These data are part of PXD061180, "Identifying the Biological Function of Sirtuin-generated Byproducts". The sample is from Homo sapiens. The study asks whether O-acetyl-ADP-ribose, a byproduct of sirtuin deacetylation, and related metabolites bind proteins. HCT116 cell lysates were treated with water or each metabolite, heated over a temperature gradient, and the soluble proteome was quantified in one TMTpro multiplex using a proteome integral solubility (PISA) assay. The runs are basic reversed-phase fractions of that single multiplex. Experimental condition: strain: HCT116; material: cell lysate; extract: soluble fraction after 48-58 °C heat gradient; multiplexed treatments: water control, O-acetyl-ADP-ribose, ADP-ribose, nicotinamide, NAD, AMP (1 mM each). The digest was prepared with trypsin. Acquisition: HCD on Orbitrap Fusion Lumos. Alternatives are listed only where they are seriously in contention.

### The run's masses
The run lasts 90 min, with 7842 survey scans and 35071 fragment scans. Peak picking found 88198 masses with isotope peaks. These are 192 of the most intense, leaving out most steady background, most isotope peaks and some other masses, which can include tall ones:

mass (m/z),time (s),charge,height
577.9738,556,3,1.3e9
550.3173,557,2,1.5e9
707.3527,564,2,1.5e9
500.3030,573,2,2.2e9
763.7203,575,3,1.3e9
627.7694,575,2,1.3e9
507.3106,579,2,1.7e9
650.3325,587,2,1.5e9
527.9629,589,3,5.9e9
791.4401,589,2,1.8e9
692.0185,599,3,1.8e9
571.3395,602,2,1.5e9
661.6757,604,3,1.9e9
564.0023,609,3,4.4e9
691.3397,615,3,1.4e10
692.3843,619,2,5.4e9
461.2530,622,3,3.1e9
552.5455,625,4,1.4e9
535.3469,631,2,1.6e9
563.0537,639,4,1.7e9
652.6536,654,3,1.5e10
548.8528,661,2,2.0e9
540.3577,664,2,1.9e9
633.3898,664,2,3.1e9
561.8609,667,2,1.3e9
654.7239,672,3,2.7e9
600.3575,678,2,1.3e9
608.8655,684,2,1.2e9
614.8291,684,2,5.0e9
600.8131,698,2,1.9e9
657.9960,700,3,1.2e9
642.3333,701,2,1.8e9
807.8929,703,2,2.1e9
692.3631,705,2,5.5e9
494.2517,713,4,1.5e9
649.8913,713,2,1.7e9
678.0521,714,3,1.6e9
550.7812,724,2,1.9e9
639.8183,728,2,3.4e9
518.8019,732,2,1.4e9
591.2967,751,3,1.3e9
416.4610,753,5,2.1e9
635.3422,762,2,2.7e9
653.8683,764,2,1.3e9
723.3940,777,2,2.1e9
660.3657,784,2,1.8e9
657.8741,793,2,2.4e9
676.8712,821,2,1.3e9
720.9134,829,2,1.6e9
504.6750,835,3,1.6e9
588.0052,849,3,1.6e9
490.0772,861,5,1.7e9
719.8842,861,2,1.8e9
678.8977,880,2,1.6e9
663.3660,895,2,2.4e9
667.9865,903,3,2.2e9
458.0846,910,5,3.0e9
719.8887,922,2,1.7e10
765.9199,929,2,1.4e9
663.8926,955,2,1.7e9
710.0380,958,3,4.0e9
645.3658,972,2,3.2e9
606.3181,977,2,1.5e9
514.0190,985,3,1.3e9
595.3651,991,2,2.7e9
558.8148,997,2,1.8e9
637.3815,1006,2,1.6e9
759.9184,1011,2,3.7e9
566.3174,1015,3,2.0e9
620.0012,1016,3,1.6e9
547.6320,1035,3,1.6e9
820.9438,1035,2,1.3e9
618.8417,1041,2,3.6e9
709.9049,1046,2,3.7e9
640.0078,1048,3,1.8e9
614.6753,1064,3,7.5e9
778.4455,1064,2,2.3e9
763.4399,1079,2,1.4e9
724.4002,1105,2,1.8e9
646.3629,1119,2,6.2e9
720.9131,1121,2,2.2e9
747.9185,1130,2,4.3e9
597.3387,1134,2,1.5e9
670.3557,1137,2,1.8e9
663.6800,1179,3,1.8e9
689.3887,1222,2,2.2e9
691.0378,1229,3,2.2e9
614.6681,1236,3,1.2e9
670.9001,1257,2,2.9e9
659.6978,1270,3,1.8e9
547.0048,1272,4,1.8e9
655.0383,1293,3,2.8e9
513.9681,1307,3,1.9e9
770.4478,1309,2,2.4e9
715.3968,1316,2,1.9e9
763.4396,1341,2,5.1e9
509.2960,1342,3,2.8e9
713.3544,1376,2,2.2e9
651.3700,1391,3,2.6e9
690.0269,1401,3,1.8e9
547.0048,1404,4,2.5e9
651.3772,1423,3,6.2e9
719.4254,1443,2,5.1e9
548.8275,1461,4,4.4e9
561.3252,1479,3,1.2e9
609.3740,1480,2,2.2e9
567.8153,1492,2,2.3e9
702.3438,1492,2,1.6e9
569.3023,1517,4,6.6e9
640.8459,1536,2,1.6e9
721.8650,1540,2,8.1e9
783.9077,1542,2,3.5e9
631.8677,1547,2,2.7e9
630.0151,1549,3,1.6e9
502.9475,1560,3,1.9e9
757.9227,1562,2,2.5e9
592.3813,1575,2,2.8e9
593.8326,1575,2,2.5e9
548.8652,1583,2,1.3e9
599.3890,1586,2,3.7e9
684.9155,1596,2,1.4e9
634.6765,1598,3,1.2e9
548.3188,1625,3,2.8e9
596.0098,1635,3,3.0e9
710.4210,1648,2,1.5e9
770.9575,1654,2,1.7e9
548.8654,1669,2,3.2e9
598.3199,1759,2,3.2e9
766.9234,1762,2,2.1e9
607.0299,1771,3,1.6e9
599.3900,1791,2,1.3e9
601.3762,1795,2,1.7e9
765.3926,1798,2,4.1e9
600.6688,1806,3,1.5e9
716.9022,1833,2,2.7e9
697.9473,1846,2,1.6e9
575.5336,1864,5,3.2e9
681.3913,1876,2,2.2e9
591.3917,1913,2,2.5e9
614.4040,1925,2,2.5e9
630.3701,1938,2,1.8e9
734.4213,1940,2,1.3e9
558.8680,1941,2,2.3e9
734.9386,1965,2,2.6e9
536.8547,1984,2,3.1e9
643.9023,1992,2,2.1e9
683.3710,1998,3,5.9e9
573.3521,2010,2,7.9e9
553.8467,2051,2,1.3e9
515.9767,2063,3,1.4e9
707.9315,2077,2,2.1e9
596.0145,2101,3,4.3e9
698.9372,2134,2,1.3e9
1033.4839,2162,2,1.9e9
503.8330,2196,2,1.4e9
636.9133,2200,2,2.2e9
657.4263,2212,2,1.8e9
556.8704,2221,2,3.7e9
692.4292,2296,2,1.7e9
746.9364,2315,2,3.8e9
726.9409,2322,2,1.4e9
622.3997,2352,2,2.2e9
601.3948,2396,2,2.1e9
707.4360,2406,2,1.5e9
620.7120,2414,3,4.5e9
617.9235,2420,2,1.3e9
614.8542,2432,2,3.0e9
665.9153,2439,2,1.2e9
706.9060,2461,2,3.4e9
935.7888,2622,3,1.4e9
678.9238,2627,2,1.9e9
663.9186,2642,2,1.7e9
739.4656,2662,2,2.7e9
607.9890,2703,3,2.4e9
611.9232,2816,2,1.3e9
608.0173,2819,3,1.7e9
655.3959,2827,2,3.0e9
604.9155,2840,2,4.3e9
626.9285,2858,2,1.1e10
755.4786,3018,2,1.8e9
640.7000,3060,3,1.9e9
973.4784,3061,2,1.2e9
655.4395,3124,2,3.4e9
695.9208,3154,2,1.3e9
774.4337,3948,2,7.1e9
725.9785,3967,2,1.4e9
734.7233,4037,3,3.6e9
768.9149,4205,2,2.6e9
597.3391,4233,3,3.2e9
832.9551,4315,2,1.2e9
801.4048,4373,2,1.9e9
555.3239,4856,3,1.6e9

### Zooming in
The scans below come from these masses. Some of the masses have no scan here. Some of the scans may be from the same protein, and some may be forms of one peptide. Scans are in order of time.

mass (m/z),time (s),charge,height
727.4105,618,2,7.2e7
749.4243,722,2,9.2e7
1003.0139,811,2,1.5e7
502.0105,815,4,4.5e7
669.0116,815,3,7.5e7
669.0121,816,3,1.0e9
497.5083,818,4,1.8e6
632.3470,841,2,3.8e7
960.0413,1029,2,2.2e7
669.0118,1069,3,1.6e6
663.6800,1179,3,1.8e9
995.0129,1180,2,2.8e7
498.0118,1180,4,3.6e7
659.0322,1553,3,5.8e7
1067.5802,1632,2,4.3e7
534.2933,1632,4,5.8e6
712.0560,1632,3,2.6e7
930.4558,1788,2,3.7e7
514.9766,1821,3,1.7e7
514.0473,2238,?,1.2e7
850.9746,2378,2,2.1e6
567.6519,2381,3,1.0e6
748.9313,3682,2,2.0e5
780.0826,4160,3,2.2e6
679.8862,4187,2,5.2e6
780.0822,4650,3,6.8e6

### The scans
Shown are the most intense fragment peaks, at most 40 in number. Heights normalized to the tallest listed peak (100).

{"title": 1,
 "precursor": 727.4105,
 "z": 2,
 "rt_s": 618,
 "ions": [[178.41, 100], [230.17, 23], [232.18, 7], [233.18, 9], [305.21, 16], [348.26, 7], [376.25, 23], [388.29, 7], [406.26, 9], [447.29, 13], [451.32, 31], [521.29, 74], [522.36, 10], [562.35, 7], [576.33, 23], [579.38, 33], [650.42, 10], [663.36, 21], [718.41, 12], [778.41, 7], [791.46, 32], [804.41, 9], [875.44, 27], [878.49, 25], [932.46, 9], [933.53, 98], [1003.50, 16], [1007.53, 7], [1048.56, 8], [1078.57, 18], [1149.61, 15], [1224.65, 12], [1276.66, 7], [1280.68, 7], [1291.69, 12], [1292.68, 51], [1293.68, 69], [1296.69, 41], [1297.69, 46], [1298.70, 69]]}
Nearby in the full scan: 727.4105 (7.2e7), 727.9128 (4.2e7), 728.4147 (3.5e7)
Labelled peaks: 451.32 (y_1 +K(tmtpro)), 579.38 (y_2 +Q), 791.46 (y_4 +PD), 878.49 (y_5 +S), 1007.53 (y_6 +E), 1078.57 (y_7 +A), 376.25 (b_1 +(tmtpro)-A), 447.29 (b_2 +A), 576.33 (b_3 +E), 663.36 (b_4 +S), 875.44 (b_6 +PD), 1003.50 (b_7 +Q), 562.35 (y_2-NH3), 348.26 (a_1), 718.41 (p-H2O(2+)), 305.21 (cleaved tag)
Ranking:
- (tmtpro)-AAESPDQK(tmtpro) | 90%
Probably mixed in: (tmtpro)-TDPGEQAK(tmtpro) (2+), giving 521.29 (b_2), 522.36 (y_2), 650.42 (y_3), 804.41 (b_5), 932.46 (b_6), 933.53 (y_6), 1048.56 (y_7)

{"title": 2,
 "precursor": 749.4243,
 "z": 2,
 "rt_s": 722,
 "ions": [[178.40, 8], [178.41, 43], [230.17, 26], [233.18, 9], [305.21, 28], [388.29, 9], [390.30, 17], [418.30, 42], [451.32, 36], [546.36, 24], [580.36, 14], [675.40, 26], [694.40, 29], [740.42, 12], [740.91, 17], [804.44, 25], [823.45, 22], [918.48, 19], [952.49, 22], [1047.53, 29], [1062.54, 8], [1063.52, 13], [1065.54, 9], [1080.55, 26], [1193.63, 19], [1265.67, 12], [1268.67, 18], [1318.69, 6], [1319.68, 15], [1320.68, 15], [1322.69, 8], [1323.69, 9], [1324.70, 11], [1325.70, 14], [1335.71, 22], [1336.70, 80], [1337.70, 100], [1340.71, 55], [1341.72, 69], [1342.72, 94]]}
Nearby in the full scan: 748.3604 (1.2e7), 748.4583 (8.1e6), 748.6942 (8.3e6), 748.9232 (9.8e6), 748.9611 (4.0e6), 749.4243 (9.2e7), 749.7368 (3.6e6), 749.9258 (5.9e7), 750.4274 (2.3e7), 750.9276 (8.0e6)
Labelled peaks: 451.32 (y_1 +K(tmtpro)), 580.36 (y_2 +E), 694.40 (y_3 +N), 823.45 (y_4 +E), 952.49 (y_5 +E), 1080.55 (y_6 +Q), 418.30 (b_1 +(tmtpro)-L), 546.36 (b_2 +Q), 675.40 (b_3 +E), 804.44 (b_4 +E), 918.48 (b_5 +N), 1047.53 (b_6 +E), 1062.54 (y_6-H2O), 1063.52 (y_6-NH3), 390.30 (a_1), 740.42 (p-H2O(2+)), 740.91 (p-NH3(2+)), 305.21 (cleaved tag)
Ranking:
- (tmtpro)-LQEENEK(tmtpro) | 99%
Source protein: Leucine zipper transcription factor-like protein 1 (LZTFL1, Q9NQ48) (or a close relative)

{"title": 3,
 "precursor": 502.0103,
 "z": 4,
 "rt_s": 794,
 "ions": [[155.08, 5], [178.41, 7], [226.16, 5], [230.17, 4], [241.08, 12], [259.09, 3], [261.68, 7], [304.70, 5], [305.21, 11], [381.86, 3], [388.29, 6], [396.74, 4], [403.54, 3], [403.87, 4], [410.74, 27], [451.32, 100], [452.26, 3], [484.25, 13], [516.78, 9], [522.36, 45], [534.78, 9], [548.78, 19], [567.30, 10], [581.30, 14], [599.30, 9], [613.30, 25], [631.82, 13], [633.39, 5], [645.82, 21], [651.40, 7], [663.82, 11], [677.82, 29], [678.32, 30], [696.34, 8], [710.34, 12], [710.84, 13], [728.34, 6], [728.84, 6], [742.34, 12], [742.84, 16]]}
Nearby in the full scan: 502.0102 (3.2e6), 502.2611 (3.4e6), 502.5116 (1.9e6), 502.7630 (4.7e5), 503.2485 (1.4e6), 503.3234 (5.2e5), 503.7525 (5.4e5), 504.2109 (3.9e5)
Labelled peaks: 451.32 (y_1 +K(tmtpro)), 226.16 (y_1(2+)), 522.36 (y_2 +A), 261.68 (y_2(2+)), 651.40 (y_3 +E), 304.70 (b_2(2+) +(tmtpro)-FR), 410.74 (b_4(2+) +PD), 484.25 (b_5(2+) +M(ox)), 548.78 (b_6(2+) +E), 613.30 (b_7(2+) +E), 677.82 (b_8(2+) +E), 742.34 (b_9(2+) +E), 633.39 (y_3-H2O), 241.08 (internal EE-H2O), 259.09 (internal EE), 305.21 (cleaved tag), 678.32 (b_8(2+) M+1), 742.84 (b_9(2+) M+1)
Ranking:
- (tmtpro)-FRPDM(ox)EEEEAK(tmtpro) | 99%
Source protein: Proteasome subunit beta type-7 (PSMB7, Q99436)

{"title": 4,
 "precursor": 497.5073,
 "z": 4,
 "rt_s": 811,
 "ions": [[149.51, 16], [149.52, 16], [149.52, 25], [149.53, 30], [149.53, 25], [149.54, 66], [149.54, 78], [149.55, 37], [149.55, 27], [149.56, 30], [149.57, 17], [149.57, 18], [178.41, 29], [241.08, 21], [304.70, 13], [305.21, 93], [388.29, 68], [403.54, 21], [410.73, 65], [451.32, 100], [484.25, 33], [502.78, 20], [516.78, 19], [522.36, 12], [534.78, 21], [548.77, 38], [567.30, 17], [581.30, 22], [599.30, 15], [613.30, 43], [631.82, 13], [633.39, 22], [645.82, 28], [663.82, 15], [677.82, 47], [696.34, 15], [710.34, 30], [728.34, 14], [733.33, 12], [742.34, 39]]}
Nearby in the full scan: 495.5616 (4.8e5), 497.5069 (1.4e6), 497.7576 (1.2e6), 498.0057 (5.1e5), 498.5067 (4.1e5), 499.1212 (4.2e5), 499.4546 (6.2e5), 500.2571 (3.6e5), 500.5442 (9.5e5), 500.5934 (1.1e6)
Against scan 3, this peptide measures about 18.01 Da lighter. Recurring here: scan 3's b_2(2+), b_4(2+), b_5(2+), b_6(2+), b_7(2+), b_8(2+), y_1 and y_2. Shifted by that mass, divided by the ion's charge: that scan's b_9(2+) to 733.33, y_3 to 633.39.
Labelled peaks: 451.32 (y_1 +K(tmtpro)), 522.36 (y_2 +A), 633.39 (y_3 +E(-h2o)), 304.70 (b_2(2+) +(tmtpro)-FR), 410.73 (b_4(2+) +PD), 484.25 (b_5(2+) +M(ox)), 548.77 (b_6(2+) +E), 613.30 (b_7(2+) +E), 677.82 (b_8(2+) +E), 733.33 (b_9(2+) +E(-h2o)), 305.21 (cleaved tag)
Ranking:
- (tmtpro)-FRPDM(ox)EEEE(-h2o)AK(tmtpro) | 90%
Source protein: Proteasome subunit beta type-7 (PSMB7, Q99436)

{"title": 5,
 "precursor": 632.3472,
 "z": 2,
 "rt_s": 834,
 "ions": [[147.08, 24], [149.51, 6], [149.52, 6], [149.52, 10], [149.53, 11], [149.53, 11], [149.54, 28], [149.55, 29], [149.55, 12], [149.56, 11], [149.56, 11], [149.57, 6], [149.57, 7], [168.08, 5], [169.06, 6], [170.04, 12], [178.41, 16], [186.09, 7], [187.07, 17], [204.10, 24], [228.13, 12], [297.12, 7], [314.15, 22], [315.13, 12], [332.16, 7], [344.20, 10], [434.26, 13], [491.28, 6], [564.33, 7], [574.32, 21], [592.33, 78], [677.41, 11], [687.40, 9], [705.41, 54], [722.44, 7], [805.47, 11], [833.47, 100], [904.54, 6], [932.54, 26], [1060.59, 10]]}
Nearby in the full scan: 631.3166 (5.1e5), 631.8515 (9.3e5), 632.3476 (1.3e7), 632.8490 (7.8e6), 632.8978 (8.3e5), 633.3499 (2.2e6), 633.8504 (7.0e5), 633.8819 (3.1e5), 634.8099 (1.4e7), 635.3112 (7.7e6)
Labelled peaks: 147.08 (y_1 +Q), 204.10 (y_2 +G), 332.16 (y_3 +Q), 434.26 (b_1 +(tmtpro)-E), 491.28 (b_2 +G), 592.33 (b_3 +T), 705.41 (b_4 +I), 833.47 (b_5 +Q), 932.54 (b_6 +V), 1060.59 (b_7 +Q), 186.09 (y_2-H2O), 187.07 (y_2-NH3), 314.15 (y_3-H2O), 315.13 (y_3-NH3), 574.32 (b_3-H2O), 687.40 (b_4-H2O), 564.33 (a_3), 677.41 (a_4), 805.47 (a_5), 904.54 (a_6), 228.13 (internal QV)
Ranking:
- (tmtpro)-EGTIQVQGQ | 99%
Source protein: Putative protein-lysine deacylase ABHD14B (ABHD14B, Q96IU4)

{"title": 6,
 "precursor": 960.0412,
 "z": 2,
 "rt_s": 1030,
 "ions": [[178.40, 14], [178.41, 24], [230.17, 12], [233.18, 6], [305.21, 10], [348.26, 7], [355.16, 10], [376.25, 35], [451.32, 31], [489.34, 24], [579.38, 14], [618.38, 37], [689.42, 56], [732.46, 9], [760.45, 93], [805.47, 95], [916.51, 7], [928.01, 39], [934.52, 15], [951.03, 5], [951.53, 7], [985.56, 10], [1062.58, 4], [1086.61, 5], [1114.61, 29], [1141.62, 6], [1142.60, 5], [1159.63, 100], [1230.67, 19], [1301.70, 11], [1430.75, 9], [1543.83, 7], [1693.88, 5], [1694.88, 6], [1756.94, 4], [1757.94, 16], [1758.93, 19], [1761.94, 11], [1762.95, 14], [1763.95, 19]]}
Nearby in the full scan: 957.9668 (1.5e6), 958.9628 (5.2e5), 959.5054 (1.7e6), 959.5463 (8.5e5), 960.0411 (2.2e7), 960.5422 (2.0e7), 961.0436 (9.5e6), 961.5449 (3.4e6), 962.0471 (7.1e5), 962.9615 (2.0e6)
Labelled peaks: 451.32 (y_1 +K(tmtpro)), 579.38 (y_2 +Q), 805.47 (y_4 +PE), 934.52 (y_5 +E), 1062.58 (y_6 +Q), 1159.63 (y_7 +P), 1230.67 (y_8 +A), 1301.70 (y_9 +A), 1430.75 (y_10 +E), 1543.83 (y_11 +I), 376.25 (b_1 +(tmtpro)-A), 489.34 (b_2 +I), 618.38 (b_3 +E), 689.42 (b_4 +A), 760.45 (b_5 +A), 985.56 (b_7 +PQ), 1114.61 (b_8 +E), 916.51 (y_5-H2O), 1141.62 (y_7-H2O), 1142.60 (y_7-NH3), 348.26 (a_1), 732.46 (a_5), 1086.61 (a_8), 951.03 (p-H2O(2+)), 951.53 (p-NH3(2+)), 355.16 (internal PQE), 305.21 (cleaved tag)
Ranking:
- (tmtpro)-AIEAAPQEPEQK(tmtpro) | 99%
Source protein: FLYWCH family member 2 (FLYWCH2, Q96CP2)

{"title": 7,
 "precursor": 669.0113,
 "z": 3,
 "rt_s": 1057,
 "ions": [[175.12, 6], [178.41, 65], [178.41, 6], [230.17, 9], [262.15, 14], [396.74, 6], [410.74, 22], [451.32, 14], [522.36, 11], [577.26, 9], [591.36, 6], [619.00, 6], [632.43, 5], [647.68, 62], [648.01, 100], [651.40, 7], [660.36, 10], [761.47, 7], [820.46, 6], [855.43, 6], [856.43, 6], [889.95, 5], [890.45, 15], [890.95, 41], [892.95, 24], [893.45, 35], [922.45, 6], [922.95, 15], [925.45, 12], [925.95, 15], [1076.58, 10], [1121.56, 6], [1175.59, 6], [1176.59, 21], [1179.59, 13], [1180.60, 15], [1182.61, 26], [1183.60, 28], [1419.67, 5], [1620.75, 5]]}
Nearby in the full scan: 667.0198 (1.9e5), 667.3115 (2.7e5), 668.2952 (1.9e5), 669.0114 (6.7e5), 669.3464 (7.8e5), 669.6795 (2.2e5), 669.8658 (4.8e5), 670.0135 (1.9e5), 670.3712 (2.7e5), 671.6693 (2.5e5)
Same neutral mass as scan 3, at another charge, but 4 min later. The peaks in common include that scan's b_4(2+), y_1, y_2 and y_3.
Labelled peaks: 451.32 (y_1 +K(tmtpro)), 522.36 (y_2 +A), 651.40 (y_3 +E), 820.46 (b_4), 410.74 (b_4(2+)), 1121.56 (y_7-CH4SO), 591.36 (b_2-NH3), 1419.67 (b_9-CH4SO), 647.68 (p-CH4SO(3+)), 648.01 (p-CH4SO(3+) M+1)
Ranking:
- (tmtpro)-FRPDM(ox)EEEEAK(tmtpro) | 90%
Source protein: Proteasome subunit beta type-7 (PSMB7, Q99436)
Probably mixed in: (tmtpro)-TLLEGEESR (2+), giving 175.12 (y_1), 262.15 (y_2), 577.26 (y_5), 632.43 (b_3), 761.47 (b_4), 1076.58 (b_7)

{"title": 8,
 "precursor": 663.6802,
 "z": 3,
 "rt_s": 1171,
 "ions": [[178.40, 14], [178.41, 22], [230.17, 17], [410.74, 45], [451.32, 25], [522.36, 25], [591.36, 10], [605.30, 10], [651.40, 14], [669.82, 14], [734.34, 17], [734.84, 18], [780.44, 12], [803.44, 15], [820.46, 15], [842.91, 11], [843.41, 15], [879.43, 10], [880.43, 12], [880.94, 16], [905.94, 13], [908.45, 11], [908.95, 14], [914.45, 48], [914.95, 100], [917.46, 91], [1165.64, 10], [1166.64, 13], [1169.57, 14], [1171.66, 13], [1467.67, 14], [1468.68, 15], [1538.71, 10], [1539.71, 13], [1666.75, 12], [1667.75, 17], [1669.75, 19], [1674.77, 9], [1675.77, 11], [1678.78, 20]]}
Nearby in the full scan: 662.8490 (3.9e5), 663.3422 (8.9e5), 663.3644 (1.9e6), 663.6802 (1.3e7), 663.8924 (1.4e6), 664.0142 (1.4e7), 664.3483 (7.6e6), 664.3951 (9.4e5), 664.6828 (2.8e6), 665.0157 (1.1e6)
Relative to scan 7, this peptide measures about 15.99 Da lighter. Recurring here: that scan's b_4, b_4(2+), y_1, y_2 and y_3.
Labelled peaks: 451.32 (y_1 +K(tmtpro)), 522.36 (y_2 +A), 651.40 (y_3 +E), 780.44 (y_4 +E), 1169.57 (y_7 +MEE), 820.46 (b_4), 410.74 (b_4(2+)), 605.30 (b_7(2+) +MEE), 669.82 (b_8(2+) +E), 1467.67 (b_9 +E), 734.34 (b_9(2+)), 1538.71 (b_10 +A), 591.36 (b_2-NH3), 803.44 (b_4-NH3), 734.84 (b_9(2+) M+1), 1468.68 (b_9 M+1), 1539.71 (b_10 M+1)
Ranking:
- (tmtpro)-FRPDMEEEEAK(tmtpro) | 99%
Source protein: Proteasome subunit beta type-7 (PSMB7, Q99436)

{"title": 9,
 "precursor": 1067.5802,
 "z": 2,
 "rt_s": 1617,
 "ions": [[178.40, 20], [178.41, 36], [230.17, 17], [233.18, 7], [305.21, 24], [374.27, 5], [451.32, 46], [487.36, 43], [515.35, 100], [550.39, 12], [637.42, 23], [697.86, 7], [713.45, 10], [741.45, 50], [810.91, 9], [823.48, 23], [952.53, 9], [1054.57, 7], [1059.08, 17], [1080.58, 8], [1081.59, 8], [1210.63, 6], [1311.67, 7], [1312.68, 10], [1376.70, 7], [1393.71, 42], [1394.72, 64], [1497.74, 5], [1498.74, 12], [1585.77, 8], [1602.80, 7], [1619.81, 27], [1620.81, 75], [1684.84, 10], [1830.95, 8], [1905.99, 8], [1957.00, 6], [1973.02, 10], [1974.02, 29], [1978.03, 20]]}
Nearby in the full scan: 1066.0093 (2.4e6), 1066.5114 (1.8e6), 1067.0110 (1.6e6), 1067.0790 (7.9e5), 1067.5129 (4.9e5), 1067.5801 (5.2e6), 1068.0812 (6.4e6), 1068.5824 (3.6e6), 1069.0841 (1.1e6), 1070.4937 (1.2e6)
Labelled peaks: 451.32 (y_1 +K(tmtpro)), 550.39 (y_2 +V), 637.42 (y_3 +S), 823.48 (y_5 +GE), 952.53 (y_6 +E), 1080.58 (y_7 +Q), 1393.71 (y_10 +PSE), 1619.81 (y_12 +PE), 515.35 (b_2 +(tmtpro)-PL), 741.45 (b_4 +PE), 1054.57 (b_7 +PSE), 1311.67 (b_9 +QE), 1497.74 (b_11 +GE), 374.27 (a_1), 487.36 (a_2), 713.45 (a_4), 1059.08 (p-NH3(2+)), 305.21 (cleaved tag), 1081.59 (y_7 M+1), 1312.68 (b_9 M+1), 1394.72 (y_10 M+1)
Ranking:
- (tmtpro)-PLPEPSEQEGESVK(tmtpro) | 99%
Source protein: FLYWCH family member 2 (FLYWCH2, Q96CP2) (or a close relative)

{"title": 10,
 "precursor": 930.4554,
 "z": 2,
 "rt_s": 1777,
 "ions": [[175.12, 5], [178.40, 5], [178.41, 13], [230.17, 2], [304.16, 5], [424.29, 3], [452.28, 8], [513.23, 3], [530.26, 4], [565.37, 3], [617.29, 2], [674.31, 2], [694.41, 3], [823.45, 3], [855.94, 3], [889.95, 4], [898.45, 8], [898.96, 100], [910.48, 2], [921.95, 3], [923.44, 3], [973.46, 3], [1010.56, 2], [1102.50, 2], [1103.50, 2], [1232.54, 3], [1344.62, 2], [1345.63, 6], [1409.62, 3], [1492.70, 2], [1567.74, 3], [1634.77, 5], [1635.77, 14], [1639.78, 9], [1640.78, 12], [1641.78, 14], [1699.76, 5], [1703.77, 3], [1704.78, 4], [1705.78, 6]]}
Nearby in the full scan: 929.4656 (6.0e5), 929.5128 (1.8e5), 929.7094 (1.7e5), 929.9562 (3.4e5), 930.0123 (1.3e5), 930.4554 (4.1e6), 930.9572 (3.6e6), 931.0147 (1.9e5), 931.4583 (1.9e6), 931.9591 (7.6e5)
Labelled peaks: 175.12 (y_1 +R), 304.16 (y_2 +E), 530.26 (y_4 +PE), 617.29 (y_5 +S), 452.28 (b_1 +(tmtpro)-F), 565.37 (b_2 +L), 694.41 (b_3 +E), 823.45 (b_4 +E), 910.48 (b_5 +S), 513.23 (y_4-NH3), 973.46 (y_9-CH4SO), 1102.50 (y_10-CH4SO), 1344.62 (y_12-CH4SO), 424.29 (a_1), 898.45 (p-CH4SO(2+)), 1103.50 (y_10-CH4SO M+1)
Ranking:
- (tmtpro)-FLEESVSM(ox)SPEER | 99%
Source protein: Ubiquitin carboxyl-terminal hydrolase isozyme L3 (UCHL3, P15374)

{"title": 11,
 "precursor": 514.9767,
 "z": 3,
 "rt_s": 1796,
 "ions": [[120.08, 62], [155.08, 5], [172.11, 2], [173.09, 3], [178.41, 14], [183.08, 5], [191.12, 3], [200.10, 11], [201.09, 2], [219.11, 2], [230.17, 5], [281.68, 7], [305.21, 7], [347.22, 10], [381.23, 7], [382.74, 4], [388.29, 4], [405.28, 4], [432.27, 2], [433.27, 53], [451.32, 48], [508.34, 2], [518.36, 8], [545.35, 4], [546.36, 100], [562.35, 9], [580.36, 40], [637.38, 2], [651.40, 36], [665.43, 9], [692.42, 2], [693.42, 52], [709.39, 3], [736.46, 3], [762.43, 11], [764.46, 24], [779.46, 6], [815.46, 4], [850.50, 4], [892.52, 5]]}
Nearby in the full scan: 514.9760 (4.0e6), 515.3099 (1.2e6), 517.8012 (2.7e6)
Labelled peaks: 451.32 (y_1 +K(tmtpro)), 580.36 (y_2 +E), 651.40 (y_3 +A), 779.46 (y_4 +Q), 850.50 (y_5 +A), 433.27 (b_1 +(tmtpro)-Q), 546.36 (b_2 +L), 693.42 (b_3 +F), 764.46 (b_4 +A), 892.52 (b_5 +Q), 562.35 (y_2-H2O), 281.68 (y_2-H2O(2+)), 762.43 (y_4-NH3), 381.23 (y_4-H2O(2+)), 405.28 (a_1), 518.36 (a_2), 665.43 (a_3), 736.46 (a_4), 172.11 (internal AQ-CO), 173.09 (internal AE-CO), 183.08 (internal AE-H2O), 191.12 (internal FA-CO), 200.10 (internal AQ), 201.09 (internal AE), 219.11 (internal FA), 120.08 (immonium F), 305.21 (cleaved tag)
Ranking:
- (tmtpro)-QLFAQAEK(tmtpro) | 99%
Source protein: Leucine zipper transcription factor-like protein 1 (LZTFL1, Q9NQ48)

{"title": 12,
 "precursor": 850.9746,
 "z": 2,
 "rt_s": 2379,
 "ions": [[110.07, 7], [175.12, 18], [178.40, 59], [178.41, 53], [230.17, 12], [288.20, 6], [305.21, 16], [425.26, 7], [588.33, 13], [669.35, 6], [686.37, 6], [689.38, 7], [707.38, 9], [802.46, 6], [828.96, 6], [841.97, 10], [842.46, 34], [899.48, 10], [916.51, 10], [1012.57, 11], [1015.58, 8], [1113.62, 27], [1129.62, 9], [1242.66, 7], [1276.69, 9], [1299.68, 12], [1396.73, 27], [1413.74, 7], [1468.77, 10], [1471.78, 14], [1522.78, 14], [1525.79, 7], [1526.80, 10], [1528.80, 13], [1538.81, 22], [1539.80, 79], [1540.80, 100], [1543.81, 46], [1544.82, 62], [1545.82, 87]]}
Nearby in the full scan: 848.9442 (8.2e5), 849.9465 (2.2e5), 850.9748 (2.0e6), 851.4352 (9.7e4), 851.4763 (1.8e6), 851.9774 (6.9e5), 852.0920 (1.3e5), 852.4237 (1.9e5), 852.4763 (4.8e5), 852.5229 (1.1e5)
Labelled peaks: 175.12 (y_1 +R), 288.20 (y_2 +L), 425.26 (y_3 +H), 686.37 (y_5 +NF), 899.48 (y_7 +NV), 1012.57 (y_8 +L), 1113.62 (y_9 +T), 1242.66 (y_10 +E), 1299.68 (y_11 +G), 588.33 (b_3 +(tmtpro)-PGE), 689.38 (b_4 +T), 802.46 (b_5 +L), 916.51 (b_6 +N), 1015.58 (b_7 +V), 1129.62 (b_8 +N), 1276.69 (b_9 +F), 1413.74 (b_10 +H), 707.38 (b_10(2+)), 669.35 (y_5-NH3), 841.97 (p-H2O(2+)), 842.46 (p-NH3(2+)), 110.07 (immonium H), 305.21 (cleaved tag)
Ranking:
- (tmtpro)-PGETLNVNFHLR | 99%
Source protein: Complement C3 (C3, Q2UVX4, Bos taurus), a common contaminant

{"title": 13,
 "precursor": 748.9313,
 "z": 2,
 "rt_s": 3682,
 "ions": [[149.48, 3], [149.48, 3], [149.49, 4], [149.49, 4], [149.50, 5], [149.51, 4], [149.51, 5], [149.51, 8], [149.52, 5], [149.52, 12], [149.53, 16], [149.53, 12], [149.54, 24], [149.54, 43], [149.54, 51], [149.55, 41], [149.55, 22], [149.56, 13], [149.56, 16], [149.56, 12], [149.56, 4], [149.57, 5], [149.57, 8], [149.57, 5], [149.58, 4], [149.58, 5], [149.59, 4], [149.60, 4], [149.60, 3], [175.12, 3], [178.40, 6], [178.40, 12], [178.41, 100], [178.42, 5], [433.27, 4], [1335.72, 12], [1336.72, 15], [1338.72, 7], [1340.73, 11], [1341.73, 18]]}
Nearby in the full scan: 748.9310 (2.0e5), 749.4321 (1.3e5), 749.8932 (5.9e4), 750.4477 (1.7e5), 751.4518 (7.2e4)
Labelled peaks: 175.12 (y_1 +R), 433.27 (b_1 +(tmtpro)-Q)
Ranking:
- (tmtpro)-QINWTVLYR | 90%
Source protein: Large ribosomal subunit protein eL24 (RPL24, P83731)

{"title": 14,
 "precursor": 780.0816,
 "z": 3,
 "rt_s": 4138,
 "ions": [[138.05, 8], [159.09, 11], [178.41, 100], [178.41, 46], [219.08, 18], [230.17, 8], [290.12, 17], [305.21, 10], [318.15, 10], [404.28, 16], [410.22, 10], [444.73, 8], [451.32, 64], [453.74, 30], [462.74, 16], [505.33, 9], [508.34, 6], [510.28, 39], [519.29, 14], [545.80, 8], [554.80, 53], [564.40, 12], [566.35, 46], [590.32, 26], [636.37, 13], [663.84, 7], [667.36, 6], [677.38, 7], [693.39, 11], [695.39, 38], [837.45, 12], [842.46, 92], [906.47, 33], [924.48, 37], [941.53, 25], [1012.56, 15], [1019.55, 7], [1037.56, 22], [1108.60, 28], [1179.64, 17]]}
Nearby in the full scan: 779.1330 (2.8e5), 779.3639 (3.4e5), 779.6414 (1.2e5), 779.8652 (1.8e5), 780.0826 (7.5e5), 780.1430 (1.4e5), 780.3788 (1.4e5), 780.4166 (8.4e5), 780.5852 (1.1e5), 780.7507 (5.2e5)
Labelled peaks: 451.32 (y_1 +K(tmtpro)), 566.35 (y_2 +D), 695.39 (y_3 +E), 842.46 (y_4 +F), 941.53 (y_5 +V), 1012.56 (y_6 +A), 404.28 (b_1 +(tmtpro)-V), 505.33 (b_2 +T), 636.37 (b_3 +M), 693.39 (b_4 +G), 837.45 (b_6 +SG), 924.48 (b_7 +S), 1037.56 (b_8 +L), 1108.60 (b_9 +A), 1179.64 (b_10 +A), 677.38 (y_3-H2O), 906.47 (b_7-H2O), 1019.55 (b_8-H2O), 219.08 (internal AM(ox)), 290.12 (internal TMG), 318.15 (internal M(ox)AV), 305.21 (cleaved tag)
Ranking:
- (tmtpro)-VTMGSGSLAAM(ox)AVFEDK(tmtpro) | 99%
Source protein: Proteasome subunit beta type-7 (PSMB7, Q99436)

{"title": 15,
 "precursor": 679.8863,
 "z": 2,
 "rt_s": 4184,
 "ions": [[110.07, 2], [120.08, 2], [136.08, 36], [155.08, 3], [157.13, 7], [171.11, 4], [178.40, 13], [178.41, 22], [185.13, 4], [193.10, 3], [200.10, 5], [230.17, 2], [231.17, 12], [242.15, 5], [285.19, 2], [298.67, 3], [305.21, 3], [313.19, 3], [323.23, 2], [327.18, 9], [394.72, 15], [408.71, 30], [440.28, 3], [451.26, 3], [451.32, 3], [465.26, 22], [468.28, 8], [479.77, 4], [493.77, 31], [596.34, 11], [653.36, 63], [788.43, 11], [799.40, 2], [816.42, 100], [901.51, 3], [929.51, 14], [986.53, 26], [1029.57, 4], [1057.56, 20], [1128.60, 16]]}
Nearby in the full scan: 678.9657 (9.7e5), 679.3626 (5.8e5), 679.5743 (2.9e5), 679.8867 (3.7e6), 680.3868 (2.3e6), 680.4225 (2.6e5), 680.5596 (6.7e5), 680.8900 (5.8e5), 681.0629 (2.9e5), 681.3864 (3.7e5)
Labelled peaks: 231.17 (y_2 +LV), 468.28 (b_1 +(tmtpro)-Y), 596.34 (b_2 +Q), 653.36 (b_3 +G), 816.42 (b_4 +Y), 929.51 (b_5 +I), 986.53 (b_6 +G), 1057.56 (b_7 +A), 1128.60 (b_8 +A), 799.40 (b_4-NH3), 440.28 (a_1), 788.43 (a_4), 901.51 (a_5), 1029.57 (a_7), 157.13 (internal AL-CO), 171.11 (internal IG), 185.13 (internal AL), 200.10 (internal GAA), 242.15 (internal IGA), 313.19 (internal IGAA), 136.08 (immonium Y), 305.21 (cleaved tag)
Ranking:
- (tmtpro)-YQGYIGAALV | 99%
Source protein: Proteasome subunit beta type-7 (PSMB7, Q99436)

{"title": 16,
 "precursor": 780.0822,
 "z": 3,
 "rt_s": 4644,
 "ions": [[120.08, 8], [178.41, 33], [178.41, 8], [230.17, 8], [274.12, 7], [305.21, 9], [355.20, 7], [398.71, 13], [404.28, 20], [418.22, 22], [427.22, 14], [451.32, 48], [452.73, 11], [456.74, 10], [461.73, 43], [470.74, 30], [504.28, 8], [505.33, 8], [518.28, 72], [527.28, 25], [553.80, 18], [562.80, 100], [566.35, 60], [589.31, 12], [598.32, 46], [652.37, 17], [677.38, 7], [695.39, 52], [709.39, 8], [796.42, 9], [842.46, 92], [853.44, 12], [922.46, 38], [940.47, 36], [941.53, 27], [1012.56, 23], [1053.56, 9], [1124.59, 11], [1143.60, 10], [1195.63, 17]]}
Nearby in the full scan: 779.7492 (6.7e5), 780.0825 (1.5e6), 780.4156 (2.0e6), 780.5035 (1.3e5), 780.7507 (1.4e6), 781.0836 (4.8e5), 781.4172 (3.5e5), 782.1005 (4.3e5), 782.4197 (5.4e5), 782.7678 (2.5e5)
Same precursor as scan 14, but 8 min later. A modification may sit on another residue here, which would move the fragments between the two sites. Recurring here: that scan's b_1, b_2, y_1, y_2, y_3, y_4, y_5 and y_6.
Labelled peaks: 451.32 (y_1 +K(tmtpro)), 566.35 (y_2 +D), 695.39 (y_3 +E), 842.46 (y_4 +F), 941.53 (y_5 +V), 1012.56 (y_6 +A), 1143.60 (y_7 +M), 404.28 (b_1 +(tmtpro)-V), 505.33 (b_2 +T), 652.37 (b_3 +M(ox)), 709.39 (b_4 +G), 796.42 (b_5 +S), 853.44 (b_6 +G), 940.47 (b_7 +S), 1053.56 (b_8 +L), 1124.59 (b_9 +A), 1195.63 (b_10 +A), 677.38 (y_3-H2O), 922.46 (b_7-H2O), 274.12 (internal AAM), 120.08 (immonium F), 305.21 (cleaved tag)
Ranking:
- (tmtpro)-VTM(ox)GSGSLAAMAVFEDK(tmtpro) | 99%
Source protein: Proteasome subunit beta type-7 (PSMB7, Q99436)

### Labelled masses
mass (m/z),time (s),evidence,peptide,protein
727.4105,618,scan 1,(tmtpro)-AAESPDQK(tmtpro),-
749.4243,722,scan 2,(tmtpro)-LQEENEK(tmtpro),LZTFL1 (or a close relative)
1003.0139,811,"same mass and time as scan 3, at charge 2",(tmtpro)-FRPDM(ox)EEEEAK(tmtpro),PSMB7
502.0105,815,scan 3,(tmtpro)-FRPDM(ox)EEEEAK(tmtpro),PSMB7
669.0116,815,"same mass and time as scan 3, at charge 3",(tmtpro)-FRPDM(ox)EEEEAK(tmtpro),PSMB7
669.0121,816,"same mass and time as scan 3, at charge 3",(tmtpro)-FRPDM(ox)EEEEAK(tmtpro),PSMB7
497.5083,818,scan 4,(tmtpro)-FRPDM(ox)EEEE(-h2o)AK(tmtpro),PSMB7
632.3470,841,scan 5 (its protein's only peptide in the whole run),(tmtpro)-EGTIQVQGQ,ABHD14B (rests on one peptide)
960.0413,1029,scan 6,(tmtpro)-AIEAAPQEPEQK(tmtpro),FLYWCH2
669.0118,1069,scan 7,(tmtpro)-FRPDM(ox)EEEEAK(tmtpro),PSMB7
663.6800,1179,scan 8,(tmtpro)-FRPDMEEEEAK(tmtpro),PSMB7
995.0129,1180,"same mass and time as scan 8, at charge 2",(tmtpro)-FRPDMEEEEAK(tmtpro),PSMB7
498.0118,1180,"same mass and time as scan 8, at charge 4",(tmtpro)-FRPDMEEEEAK(tmtpro),PSMB7
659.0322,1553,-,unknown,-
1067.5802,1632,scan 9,(tmtpro)-PLPEPSEQEGESVK(tmtpro),FLYWCH2 (or a close relative)
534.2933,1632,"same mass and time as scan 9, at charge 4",(tmtpro)-PLPEPSEQEGESVK(tmtpro),FLYWCH2 (or a close relative)
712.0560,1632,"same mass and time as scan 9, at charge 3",(tmtpro)-PLPEPSEQEGESVK(tmtpro),FLYWCH2 (or a close relative)
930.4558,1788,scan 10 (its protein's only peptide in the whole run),(tmtpro)-FLEESVSM(ox)SPEER,UCHL3 (rests on one peptide)
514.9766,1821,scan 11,(tmtpro)-QLFAQAEK(tmtpro),LZTFL1
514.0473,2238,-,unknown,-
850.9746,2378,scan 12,(tmtpro)-PGETLNVNFHLR,"C3 of Bos taurus, a contaminant"
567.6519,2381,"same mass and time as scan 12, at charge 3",(tmtpro)-PGETLNVNFHLR,"C3 of Bos taurus, a contaminant"
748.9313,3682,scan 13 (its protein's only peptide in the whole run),(tmtpro)-QINWTVLYR,RPL24 (rests on one peptide)
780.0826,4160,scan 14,(tmtpro)-VTMGSGSLAAM(ox)AVFEDK(tmtpro),PSMB7
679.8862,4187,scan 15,(tmtpro)-YQGYIGAALV,PSMB7
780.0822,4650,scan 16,(tmtpro)-VTM(ox)GSGSLAAMAVFEDK(tmtpro),PSMB7

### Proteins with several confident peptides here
- Scans 2 and 11: 2 peptides of Leucine zipper transcription factor-like protein 1 (LZTFL1, Q9NQ48). These scans cover residues 86-93 and 157-163 of its 299 residues. 1 of the peptides could also come from a close relative.
- Scans 3, 4, 7, 8, 14, 15 and 16: 3 peptides of Proteasome subunit beta type-7 (PSMB7, Q99436). These scans cover residues 133-142 and 168-195 of its 277 residues.
- Scans 6 and 9: 2 peptides of FLYWCH family member 2 (FLYWCH2, Q96CP2). These scans cover residues 2-15 and 90-101 of its 140 residues. 1 of the peptides could also come from a close relative.